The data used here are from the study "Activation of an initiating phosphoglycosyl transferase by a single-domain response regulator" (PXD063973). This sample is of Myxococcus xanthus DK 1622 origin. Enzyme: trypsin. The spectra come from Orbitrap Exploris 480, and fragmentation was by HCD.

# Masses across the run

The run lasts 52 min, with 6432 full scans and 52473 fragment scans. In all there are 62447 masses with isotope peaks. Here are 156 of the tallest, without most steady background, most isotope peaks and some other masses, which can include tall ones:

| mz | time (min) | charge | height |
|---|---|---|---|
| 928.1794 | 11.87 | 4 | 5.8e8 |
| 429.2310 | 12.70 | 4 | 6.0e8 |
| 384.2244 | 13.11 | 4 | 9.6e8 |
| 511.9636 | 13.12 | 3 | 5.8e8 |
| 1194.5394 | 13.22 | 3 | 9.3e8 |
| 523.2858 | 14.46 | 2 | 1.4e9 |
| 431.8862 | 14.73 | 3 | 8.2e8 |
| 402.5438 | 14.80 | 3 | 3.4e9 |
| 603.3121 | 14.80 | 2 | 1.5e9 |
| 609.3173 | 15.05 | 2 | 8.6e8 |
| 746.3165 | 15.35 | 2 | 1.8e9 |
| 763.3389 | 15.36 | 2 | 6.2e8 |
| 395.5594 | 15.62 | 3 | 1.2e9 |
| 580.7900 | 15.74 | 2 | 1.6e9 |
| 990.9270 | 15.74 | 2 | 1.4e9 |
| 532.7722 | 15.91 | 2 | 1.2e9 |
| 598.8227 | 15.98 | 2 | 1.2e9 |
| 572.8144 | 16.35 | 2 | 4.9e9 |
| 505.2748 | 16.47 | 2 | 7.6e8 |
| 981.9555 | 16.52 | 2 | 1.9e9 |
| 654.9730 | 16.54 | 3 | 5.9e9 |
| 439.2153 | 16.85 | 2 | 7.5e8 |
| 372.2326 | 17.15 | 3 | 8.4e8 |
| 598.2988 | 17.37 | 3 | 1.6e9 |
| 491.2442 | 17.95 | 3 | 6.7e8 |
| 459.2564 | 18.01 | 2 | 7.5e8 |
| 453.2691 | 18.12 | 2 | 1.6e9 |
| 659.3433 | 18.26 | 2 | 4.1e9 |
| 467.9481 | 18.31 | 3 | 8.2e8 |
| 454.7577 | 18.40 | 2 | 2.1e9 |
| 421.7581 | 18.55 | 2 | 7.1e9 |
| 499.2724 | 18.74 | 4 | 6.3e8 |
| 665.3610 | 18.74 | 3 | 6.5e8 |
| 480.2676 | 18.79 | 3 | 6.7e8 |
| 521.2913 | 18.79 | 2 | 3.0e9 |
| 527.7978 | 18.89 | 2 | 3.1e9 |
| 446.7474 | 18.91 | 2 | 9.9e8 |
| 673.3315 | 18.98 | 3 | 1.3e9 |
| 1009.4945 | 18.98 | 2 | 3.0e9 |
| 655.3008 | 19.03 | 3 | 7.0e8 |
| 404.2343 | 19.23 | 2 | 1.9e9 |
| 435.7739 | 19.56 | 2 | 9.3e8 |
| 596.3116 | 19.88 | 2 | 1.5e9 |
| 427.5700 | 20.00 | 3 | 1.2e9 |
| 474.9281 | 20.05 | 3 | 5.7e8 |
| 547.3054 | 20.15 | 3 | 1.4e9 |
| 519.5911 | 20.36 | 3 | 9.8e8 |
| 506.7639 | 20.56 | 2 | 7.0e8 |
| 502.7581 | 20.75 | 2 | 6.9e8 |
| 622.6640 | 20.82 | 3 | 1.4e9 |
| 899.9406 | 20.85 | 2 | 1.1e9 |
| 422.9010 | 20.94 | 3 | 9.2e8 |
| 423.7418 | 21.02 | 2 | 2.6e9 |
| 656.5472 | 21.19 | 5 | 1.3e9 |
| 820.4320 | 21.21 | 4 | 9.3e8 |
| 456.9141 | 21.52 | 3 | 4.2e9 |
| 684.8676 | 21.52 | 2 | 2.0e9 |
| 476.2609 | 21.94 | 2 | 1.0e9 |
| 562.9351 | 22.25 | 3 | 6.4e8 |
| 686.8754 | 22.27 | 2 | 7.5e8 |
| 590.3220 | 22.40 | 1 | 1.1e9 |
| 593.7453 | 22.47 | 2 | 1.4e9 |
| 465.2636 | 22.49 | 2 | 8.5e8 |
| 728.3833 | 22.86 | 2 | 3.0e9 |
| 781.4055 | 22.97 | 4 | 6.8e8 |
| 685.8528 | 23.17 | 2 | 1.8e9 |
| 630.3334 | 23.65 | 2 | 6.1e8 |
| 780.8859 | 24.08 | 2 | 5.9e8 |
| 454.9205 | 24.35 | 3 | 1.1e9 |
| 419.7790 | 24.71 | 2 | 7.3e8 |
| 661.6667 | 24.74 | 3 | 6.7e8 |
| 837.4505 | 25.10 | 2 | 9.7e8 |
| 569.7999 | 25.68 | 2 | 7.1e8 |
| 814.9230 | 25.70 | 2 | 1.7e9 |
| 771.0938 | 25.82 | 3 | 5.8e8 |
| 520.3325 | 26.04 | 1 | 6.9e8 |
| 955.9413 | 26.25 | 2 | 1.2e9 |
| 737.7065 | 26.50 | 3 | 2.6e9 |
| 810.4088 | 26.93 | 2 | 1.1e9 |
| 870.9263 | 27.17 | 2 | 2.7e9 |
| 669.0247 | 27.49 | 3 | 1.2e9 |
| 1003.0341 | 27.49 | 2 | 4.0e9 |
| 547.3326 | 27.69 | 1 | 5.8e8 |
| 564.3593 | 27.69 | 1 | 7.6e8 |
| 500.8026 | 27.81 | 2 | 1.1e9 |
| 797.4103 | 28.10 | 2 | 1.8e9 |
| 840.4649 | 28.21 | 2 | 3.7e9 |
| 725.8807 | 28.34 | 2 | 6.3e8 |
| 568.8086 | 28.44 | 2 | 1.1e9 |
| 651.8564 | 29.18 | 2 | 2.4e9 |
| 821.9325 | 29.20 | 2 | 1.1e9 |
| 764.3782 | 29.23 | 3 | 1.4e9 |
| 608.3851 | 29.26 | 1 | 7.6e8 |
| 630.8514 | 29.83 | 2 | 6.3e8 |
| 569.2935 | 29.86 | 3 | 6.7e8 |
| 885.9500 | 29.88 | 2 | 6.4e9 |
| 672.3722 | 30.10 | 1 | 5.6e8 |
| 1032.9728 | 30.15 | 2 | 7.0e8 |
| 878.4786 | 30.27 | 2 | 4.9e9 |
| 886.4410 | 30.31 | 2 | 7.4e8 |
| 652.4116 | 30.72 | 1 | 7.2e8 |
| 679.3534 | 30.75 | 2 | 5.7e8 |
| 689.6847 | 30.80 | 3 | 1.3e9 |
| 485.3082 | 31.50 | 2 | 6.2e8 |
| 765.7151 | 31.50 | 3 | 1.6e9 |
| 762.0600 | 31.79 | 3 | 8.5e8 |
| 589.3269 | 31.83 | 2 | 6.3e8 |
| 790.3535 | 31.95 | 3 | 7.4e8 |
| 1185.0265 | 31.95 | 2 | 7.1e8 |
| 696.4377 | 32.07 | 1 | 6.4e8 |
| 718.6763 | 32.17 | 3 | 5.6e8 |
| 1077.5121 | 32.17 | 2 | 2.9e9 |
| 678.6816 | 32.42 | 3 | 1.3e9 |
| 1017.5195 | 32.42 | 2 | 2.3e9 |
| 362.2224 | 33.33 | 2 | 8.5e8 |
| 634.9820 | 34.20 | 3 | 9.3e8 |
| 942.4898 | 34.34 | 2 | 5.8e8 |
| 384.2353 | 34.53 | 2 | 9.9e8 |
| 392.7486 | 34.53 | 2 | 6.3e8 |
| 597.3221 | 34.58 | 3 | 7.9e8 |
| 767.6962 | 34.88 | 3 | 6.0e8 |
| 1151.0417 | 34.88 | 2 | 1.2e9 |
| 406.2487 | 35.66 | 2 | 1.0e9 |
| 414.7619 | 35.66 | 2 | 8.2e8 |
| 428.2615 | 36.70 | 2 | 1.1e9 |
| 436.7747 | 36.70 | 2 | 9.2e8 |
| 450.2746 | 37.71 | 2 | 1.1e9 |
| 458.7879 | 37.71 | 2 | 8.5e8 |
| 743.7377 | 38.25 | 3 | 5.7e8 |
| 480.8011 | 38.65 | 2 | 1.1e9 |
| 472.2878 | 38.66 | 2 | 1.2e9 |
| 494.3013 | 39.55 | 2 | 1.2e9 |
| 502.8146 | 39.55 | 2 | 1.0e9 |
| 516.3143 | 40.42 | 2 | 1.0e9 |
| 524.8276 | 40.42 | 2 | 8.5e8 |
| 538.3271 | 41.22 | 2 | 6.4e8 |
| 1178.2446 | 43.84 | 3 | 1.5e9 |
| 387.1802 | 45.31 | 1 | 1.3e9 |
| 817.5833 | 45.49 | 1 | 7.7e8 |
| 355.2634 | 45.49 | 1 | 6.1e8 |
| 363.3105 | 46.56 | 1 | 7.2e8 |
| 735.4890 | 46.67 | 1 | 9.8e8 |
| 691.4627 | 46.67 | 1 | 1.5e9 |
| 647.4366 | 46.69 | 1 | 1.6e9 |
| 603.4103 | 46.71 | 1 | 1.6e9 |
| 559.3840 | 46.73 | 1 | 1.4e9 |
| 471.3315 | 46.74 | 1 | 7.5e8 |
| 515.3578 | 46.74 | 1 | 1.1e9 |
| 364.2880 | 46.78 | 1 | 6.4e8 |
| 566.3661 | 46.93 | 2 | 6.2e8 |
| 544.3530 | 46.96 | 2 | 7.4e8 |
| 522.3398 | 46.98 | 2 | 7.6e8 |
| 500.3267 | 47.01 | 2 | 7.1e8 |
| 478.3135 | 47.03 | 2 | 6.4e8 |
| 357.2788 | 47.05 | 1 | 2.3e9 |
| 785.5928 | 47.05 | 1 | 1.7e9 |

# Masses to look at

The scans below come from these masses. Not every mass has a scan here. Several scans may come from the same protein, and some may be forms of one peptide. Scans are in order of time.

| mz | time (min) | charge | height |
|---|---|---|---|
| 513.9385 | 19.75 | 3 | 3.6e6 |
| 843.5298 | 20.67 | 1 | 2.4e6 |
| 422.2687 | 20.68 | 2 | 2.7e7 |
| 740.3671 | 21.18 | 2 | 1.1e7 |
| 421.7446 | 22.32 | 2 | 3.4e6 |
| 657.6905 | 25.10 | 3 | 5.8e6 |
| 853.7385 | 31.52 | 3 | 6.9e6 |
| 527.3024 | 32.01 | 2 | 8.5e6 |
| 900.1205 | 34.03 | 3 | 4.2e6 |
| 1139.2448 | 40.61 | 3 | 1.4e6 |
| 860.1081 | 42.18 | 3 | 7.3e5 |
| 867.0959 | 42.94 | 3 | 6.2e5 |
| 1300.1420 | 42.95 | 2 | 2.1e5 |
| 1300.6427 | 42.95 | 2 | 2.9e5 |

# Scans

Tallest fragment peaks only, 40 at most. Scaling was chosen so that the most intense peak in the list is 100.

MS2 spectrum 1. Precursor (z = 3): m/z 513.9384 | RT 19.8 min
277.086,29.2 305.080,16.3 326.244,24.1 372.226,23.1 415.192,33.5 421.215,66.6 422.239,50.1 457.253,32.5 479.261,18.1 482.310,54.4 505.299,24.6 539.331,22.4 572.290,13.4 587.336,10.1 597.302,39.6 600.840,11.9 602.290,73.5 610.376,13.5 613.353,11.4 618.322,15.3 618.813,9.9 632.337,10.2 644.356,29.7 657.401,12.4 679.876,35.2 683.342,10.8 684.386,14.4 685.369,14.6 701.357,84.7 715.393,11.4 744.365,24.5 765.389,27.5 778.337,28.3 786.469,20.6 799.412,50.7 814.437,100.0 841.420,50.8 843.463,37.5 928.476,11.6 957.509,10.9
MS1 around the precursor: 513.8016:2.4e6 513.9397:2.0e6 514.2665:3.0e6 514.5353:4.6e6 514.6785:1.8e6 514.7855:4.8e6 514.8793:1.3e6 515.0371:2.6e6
Ion assignments:
* 372.23 = y4
* 701.36 = y7 +EEA
* 683.34 = y7-H2O
* 479.26 = b5-H2O
Possible sequences:
  QGLTPTAAVEEAPGAK (0.60)

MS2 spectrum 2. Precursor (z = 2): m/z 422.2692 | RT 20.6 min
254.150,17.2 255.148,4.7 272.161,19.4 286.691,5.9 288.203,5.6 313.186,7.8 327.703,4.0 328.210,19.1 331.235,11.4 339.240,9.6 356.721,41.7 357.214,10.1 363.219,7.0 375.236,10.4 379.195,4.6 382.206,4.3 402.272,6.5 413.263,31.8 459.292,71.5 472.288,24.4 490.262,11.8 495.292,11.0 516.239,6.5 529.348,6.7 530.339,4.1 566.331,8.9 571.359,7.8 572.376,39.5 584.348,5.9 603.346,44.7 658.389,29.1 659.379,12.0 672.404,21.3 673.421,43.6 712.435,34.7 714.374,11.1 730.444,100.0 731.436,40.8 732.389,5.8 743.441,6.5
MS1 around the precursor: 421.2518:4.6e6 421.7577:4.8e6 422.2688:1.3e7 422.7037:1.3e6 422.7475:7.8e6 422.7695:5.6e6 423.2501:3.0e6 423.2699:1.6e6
Ion assignments:
* 331.24 = y3 +LAK
* 402.27 = y4 +A
* 459.29 = y5 +G
* 572.38 = y6 +L
* 286.69 = y6^2
* 673.42 = y7 +T
* 730.44 = y8 +G
* 272.16 = b3 +LGT
* 328.21 = y7-H2O^2
* 712.44 = y8-H2O
* 356.72 = y8-H2O^2
* 357.21 = y8-NH3^2
* 254.15 = b3-H2O
* 495.29 = b6-H2O
* 413.26 = parent-H2O^2
* 313.19 = int(GALA)
Possible sequences:
  LGTLGALAK (0.99)

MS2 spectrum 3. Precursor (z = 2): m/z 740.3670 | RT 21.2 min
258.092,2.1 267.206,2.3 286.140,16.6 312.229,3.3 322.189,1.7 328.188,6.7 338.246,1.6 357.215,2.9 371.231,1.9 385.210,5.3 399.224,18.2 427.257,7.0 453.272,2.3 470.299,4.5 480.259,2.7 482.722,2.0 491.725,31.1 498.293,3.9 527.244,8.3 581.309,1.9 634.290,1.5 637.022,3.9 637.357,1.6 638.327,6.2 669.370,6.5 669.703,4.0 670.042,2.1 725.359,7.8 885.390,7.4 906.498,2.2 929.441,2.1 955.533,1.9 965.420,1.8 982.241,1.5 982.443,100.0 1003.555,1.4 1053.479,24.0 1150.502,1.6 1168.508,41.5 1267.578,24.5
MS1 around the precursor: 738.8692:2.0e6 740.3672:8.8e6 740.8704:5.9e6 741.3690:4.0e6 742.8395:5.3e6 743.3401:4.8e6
Ion assignments:
* 322.19 = y2 +FR
* 480.26 = y4 +GT
* 581.31 = y5 +T
* 638.33 = y6 +G
* 725.36 = y7 +S
* 885.39 = y8 +C[Carbamidomethyl]
* 982.44 = y9 +P
* 491.73 = y9^2
* 1053.48 = y10 +A
* 527.24 = y10^2
* 1168.51 = y11 +D
* 1267.58 = y12 +V
* 634.29 = y12^2
* 312.23 = b3 +VLV
* 427.26 = b4 +D
* 498.29 = b5 +A
* 965.42 = y9-NH3
* 482.72 = y9-H2O^2
* 1150.50 = y11-H2O
* 470.30 = a5
* 258.09 = int(PC[Carbamidomethyl])
* 286.14 = int(VDA)
* 328.19 = int(LVD)
* 399.22 = int(LVDA)
Possible sequences:
  VLVDAPC[Carbamidomethyl]SGTGTFR (0.99)

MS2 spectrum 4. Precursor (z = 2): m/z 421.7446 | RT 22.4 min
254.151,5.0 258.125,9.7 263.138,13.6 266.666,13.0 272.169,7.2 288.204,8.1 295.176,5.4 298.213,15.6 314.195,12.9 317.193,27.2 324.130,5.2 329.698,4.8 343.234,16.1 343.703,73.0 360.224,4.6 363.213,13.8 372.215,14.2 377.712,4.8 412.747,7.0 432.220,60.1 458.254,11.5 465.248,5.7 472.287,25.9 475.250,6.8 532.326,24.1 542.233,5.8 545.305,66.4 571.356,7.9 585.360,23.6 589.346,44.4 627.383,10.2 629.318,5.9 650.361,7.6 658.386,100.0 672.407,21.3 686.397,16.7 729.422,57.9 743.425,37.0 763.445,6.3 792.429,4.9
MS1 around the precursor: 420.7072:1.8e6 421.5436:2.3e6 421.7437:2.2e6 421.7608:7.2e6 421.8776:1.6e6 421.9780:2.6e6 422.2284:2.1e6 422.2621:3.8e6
Ion assignments:
* 288.20 = y2 +LR
* 532.33 = y4 +PF
* 266.67 = y4^2
* 589.35 = y5 +G
* 295.18 = y5^2
* 686.40 = y6 +P
* 343.70 = y6^2
* 743.43 = y7 +G
* 372.22 = y7^2
* 254.15 = b3 +VGP
* 650.36 = b7-H2O
* 412.75 = parent-H2O^2
Possible sequences:
  VGPGPFLR (0.60)

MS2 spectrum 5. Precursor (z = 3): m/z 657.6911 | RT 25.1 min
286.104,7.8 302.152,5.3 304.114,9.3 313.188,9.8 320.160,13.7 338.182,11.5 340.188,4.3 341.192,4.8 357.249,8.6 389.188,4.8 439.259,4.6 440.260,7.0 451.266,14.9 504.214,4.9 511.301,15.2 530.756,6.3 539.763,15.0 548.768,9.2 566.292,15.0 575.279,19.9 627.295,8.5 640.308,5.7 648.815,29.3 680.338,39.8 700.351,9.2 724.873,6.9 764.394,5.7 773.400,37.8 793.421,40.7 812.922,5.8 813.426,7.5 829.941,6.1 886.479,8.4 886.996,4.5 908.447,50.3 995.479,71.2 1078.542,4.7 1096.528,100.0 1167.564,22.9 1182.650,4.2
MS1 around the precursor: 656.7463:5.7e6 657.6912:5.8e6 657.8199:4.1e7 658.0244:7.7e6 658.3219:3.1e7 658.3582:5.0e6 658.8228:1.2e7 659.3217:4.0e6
Ion assignments:
* 357.25 = y3 +PLK
* 724.87 = y14^2
* 773.40 = y15^2 +P
* 829.94 = y16^2 +I
* 886.48 = y17^2 +L
* 313.19 = b3 +AQL
* 764.39 = y15-H2O^2
Possible sequences:
  AQLIPHEGPEADAALTPLK (0.90)
Another precursor seems to contribute: FATSDLNDLYR [z=2] - b3 320.16, y2 338.18, y3 451.27, y4 566.29, y5 680.34, y6 793.42, y7 908.45, y8 995.48, y9 1096.53, y10 1167.56

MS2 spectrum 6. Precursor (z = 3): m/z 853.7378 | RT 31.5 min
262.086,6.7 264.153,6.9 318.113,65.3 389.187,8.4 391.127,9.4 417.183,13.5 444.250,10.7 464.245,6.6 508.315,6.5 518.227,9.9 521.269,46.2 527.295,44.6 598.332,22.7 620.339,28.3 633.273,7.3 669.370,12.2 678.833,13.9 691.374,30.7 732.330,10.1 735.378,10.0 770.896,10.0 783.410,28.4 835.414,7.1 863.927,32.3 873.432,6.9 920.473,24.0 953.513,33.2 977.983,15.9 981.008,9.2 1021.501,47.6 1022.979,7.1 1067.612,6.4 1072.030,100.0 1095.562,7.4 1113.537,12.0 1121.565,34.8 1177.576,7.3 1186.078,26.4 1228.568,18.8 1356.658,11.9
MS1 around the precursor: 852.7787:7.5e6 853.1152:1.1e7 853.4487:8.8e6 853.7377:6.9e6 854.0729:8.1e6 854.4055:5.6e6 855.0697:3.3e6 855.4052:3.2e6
Ion assignments:
* 464.25 = y4
* 521.27 = y5 +G
* 620.34 = y6 +V
* 691.37 = y7 +A
* 953.51 = y9 +VY
* 1113.54 = y10 +C[Carbamidomethyl]
* 1228.57 = y11 +D
* 1356.66 = y12 +K
* 678.83 = y12^2
* 735.38 = y13^2 +L
* 770.90 = y14^2 +A
* 835.41 = y15^2 +E
* 863.93 = y16^2 +G
* 920.47 = y17^2 +L
* 977.98 = y18^2 +D
* 1021.50 = y19^2 +S
* 1072.03 = y20^2 +T
* 1121.57 = y21^2 +V
* 1186.08 = y22^2 +E
* 318.11 = b3 +GME
* 417.18 = b4 +V
* 518.23 = b5 +T
* 1177.58 = y22-NH3^2
* 389.19 = a4
Possible sequences:
  GMEVTSDLGEALKDC[Carbamidomethyl]VYAVGTTSR (0.99)

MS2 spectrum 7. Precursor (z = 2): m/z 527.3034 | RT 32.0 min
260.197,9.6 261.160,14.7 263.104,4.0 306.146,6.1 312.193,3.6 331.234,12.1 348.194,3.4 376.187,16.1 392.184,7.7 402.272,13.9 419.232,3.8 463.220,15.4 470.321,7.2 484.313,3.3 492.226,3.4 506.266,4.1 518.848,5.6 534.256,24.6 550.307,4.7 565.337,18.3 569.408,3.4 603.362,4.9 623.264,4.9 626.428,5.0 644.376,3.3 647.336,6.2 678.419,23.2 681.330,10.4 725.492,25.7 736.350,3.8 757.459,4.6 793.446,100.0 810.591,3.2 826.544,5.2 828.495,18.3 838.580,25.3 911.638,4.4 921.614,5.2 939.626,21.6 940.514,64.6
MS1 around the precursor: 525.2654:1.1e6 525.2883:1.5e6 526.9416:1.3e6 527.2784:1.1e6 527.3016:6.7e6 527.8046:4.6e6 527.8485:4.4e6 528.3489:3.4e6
Ion assignments: no ion series assigned
Possible sequences: no peptide assigned

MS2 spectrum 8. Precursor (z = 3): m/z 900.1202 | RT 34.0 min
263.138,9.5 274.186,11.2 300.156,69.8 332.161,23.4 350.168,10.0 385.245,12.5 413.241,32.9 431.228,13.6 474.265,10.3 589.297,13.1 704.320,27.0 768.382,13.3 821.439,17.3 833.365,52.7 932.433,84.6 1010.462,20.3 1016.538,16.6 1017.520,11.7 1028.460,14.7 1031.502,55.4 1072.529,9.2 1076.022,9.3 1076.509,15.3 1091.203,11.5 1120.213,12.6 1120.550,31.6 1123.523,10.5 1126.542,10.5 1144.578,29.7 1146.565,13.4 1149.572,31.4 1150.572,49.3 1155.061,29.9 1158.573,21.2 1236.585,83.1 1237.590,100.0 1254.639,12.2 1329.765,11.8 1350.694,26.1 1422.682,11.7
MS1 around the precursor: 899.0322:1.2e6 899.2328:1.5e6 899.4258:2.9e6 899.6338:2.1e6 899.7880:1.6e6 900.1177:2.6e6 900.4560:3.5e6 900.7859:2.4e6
Ion assignments:
* 274.19 = y2 +VR
* 474.27 = y4 +AE
* 589.30 = y5 +D
* 704.32 = y6 +D
* 833.37 = y7 +E
* 932.43 = y8 +V
* 1031.50 = y9 +V
* 1144.58 = y10 +L
* 300.16 = b3 +AEV
* 413.24 = b4 +I
* 1422.68 = b14-H2O
* 385.25 = a4
Possible sequences:
  AEVIPEQVEGGTETLLVVEDDAEVR at M+1 (0.90)

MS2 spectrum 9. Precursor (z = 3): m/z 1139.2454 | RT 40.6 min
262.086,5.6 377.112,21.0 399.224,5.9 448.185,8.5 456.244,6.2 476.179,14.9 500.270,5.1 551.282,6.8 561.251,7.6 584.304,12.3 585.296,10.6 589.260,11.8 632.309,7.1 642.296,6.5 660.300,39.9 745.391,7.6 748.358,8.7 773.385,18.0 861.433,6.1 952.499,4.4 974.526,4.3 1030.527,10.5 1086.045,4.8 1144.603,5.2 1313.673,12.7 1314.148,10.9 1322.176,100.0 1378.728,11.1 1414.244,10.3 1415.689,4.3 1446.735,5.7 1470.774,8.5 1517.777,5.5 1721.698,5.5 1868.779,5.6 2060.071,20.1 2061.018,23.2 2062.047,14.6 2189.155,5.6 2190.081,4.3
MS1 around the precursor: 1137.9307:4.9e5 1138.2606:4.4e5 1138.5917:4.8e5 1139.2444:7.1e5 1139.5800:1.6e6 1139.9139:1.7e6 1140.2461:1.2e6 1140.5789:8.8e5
Ion assignments:
* 585.30 = y4
* 748.36 = y5 +Y
* 861.43 = y6 +L
* 974.53 = y7 +L
* 1446.74 = y12
* 1517.78 = y13 +A
* 2060.07 = y18
* 1030.53 = y18^2
* 1322.18 = y24^2
* 1378.73 = y25^2 +I
* 1414.24 = y26^2 +A
* 1470.77 = y27^2 +L
* 262.09 = b2 +C[Carbamidomethyl]T
* 377.11 = b3 +D
* 476.18 = b4 +V
* 589.26 = b5 +L
* 660.30 = b6 +A
* 773.39 = b7 +I
* 1086.05 = y19-NH3^2
* 1313.67 = y24-NH3^2
* 642.30 = b6-H2O
* 448.19 = a4
* 632.31 = a6
* 745.39 = a7
* 399.22 = int(DVLA)
* 456.24 = int(PTSAV)
* 584.30 = int(PTSAVQ)
Possible sequences:
  C[Carbamidomethyl]TDVLAIPTSAVQPSMNLAQSSAVLLYLC[Carbamidomethyl]HR (0.90)

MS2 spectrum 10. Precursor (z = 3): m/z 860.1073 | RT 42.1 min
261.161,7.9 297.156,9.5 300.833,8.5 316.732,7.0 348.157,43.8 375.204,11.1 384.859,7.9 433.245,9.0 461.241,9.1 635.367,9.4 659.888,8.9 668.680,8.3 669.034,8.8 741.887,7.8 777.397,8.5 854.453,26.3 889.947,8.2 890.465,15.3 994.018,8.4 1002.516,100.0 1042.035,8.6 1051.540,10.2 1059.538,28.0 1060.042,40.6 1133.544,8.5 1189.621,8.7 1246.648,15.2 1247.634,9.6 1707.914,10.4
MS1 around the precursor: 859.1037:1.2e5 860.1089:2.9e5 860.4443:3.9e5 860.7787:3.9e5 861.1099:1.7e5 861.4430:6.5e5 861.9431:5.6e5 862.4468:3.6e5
Ion assignments:
* 777.40 = y6
* 890.47 = y7 +L
* 1133.54 = y9 +NE
* 1246.65 = y10 +L
* 741.89 = y12^2 +HV
* 1707.91 = y14 +PQ
* 854.45 = y14^2
* 889.95 = y15^2 +A
* 1002.52 = y17^2 +PQ
* 1059.54 = y18^2 +N
* 1189.62 = y20^2 +FL
* 348.16 = b3 +AEF
* 461.24 = b4 +L
* 994.02 = y17-NH3^2
* 433.25 = a4
* 261.16 = int(FL)
* 297.16 = int(PQA)
* 375.20 = int(FLN)
* 1060.04 = y18^2+i
Possible sequences:
  AEFLNPQAPQHVLNELEQTLMR (0.99)

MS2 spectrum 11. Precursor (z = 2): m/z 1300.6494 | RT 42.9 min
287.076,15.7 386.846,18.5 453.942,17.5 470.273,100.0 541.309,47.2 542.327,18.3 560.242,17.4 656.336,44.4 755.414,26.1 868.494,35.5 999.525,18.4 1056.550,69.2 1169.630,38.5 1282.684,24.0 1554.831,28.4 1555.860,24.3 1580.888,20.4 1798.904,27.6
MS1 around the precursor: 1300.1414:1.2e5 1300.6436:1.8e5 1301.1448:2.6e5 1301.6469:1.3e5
Ion assignments:
* 470.27 = y4
* 541.31 = y5 +A
* 656.34 = y6 +D
* 755.41 = y7 +V
* 868.49 = y8 +L
* 999.53 = y9 +M
* 1056.55 = y10 +G
* 1169.63 = y11 +L
* 1554.83 = y15
* 1798.90 = y17 +DE
* 560.24 = b5
Possible sequences:
  EGMLELQDEGSQLLGMLVDAPPTR at M+1 (0.90)

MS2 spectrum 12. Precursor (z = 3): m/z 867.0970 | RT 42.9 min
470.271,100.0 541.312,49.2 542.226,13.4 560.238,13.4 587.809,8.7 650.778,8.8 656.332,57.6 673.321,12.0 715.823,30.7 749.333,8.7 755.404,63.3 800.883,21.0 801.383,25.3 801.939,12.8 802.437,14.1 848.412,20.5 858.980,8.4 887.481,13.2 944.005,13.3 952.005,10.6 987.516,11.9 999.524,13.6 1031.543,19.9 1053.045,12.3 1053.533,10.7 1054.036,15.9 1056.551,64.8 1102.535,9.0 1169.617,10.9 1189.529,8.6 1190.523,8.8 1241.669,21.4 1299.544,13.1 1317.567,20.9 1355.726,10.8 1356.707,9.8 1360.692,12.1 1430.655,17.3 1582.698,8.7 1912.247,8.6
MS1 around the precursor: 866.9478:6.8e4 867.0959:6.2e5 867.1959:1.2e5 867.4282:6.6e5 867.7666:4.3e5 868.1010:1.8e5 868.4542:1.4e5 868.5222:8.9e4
Ion assignments:
* 470.27 = y4
* 541.31 = y5 +A
* 656.33 = y6 +D
* 755.40 = y7 +V
* 999.52 = y9 +ML
* 1056.55 = y10 +G
* 1169.62 = y11 +L
* 560.24 = b5
* 673.32 = b6 +L
* 801.38 = b7 +Q
* 1317.57 = b12
* 1430.66 = b13 +L
* 542.23 = b5-H2O
* 1299.54 = b12-H2O
Possible sequences:
  EGMLELQDEGSQLLGMLVDAPPTR (0.90)

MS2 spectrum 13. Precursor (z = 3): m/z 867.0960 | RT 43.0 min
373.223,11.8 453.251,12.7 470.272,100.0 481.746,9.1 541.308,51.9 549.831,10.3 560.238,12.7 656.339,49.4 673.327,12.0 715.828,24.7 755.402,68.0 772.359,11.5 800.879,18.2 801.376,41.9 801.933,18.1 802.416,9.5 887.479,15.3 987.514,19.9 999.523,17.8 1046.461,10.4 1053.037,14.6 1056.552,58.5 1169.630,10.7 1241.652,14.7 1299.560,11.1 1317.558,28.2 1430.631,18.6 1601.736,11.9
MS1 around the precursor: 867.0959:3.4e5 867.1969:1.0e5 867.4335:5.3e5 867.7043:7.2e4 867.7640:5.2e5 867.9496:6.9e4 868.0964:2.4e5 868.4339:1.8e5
Same precursor as scan 12 and at about the same time. Shared peaks include that scan's b13, y4, y5, y6, y7, y9, y10 and y11.
Ion assignments:
* 373.22 = y3 +PTR
* 470.27 = y4 +P
* 541.31 = y5 +A
* 656.34 = y6 +D
* 755.40 = y7 +V
* 999.52 = y9 +ML
* 1056.55 = y10 +G
* 1169.63 = y11 +L
* 560.24 = b5
* 673.33 = b6 +L
* 801.38 = b7 +Q
* 1317.56 = b12
* 1430.63 = b13 +L
* 453.25 = y4-NH3
* 1299.56 = b12-H2O
Possible sequences:
  EGMLELQDEGSQLLGMLVDAPPTR (0.98)

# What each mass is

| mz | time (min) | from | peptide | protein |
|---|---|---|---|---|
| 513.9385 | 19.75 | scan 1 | QGLTPTAAVEEAPGAK (uncertain) | RNA methyltransferase, TrmH family (Q1DAL2), if the peptide is right |
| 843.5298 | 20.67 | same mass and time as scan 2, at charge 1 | LGTLGALAK | RNA methyltransferase, TrmH family (Q1DAL2) |
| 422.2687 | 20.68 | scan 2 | LGTLGALAK | RNA methyltransferase, TrmH family (Q1DAL2) |
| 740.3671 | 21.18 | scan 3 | VLVDAPC[Carbamidomethyl]SGTGTFR | Methyltransferase, RsmB/NOP family (Q1D976) |
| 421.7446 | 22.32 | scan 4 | VGPGPFLR (uncertain) | Methyltransferase, RsmB/NOP family (Q1D976), if the peptide is right |
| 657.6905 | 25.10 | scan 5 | AQLIPHEGPEADAALTPLK | Methyltransferase, RsmB/NOP family (Q1D976) |
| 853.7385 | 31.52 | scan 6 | GMEVTSDLGEALKDC[Carbamidomethyl]VYAVGTTSR | RNA methyltransferase, TrmH family (Q1DAL2) |
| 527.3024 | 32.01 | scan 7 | unknown | - |
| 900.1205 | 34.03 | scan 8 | AEVIPEQVEGGTETLLVVEDDAEVR at M+1 | - |
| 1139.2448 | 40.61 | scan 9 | C[Carbamidomethyl]TDVLAIPTSAVQPSMNLAQSSAVLLYLC[Carbamidomethyl]HR | RNA methyltransferase, TrmH family (Q1DAL2) |
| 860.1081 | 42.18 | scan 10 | AEFLNPQAPQHVLNELEQTLMR | RNA methyltransferase, TrmH family (Q1DAL2) |
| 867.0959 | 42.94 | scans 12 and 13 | EGMLELQDEGSQLLGMLVDAPPTR | Methyltransferase, RsmB/NOP family (Q1D976) |
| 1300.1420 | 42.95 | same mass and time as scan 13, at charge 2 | EGMLELQDEGSQLLGMLVDAPPTR | Methyltransferase, RsmB/NOP family (Q1D976) |
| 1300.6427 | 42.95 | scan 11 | EGMLELQDEGSQLLGMLVDAPPTR at M+1 | Methyltransferase, RsmB/NOP family (Q1D976) |

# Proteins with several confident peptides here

- Scans 2, 6, 9 and 10: 4 peptides of RNA methyltransferase, TrmH family (MXAN_2082, Q1DAL2). These scans cover residues 61-84, 130-160, 177-185 and 194-215 of its 243 residues. Scan 1 may belong here too.
- Scans 3, 5, 11, 12 and 13: 3 peptides of Methyltransferase, RsmB/NOP family (MXAN_2578, Q1D976). These scans cover residues 252-275, 327-345 and 351-364 of its 472 residues. Scan 4 may belong here too.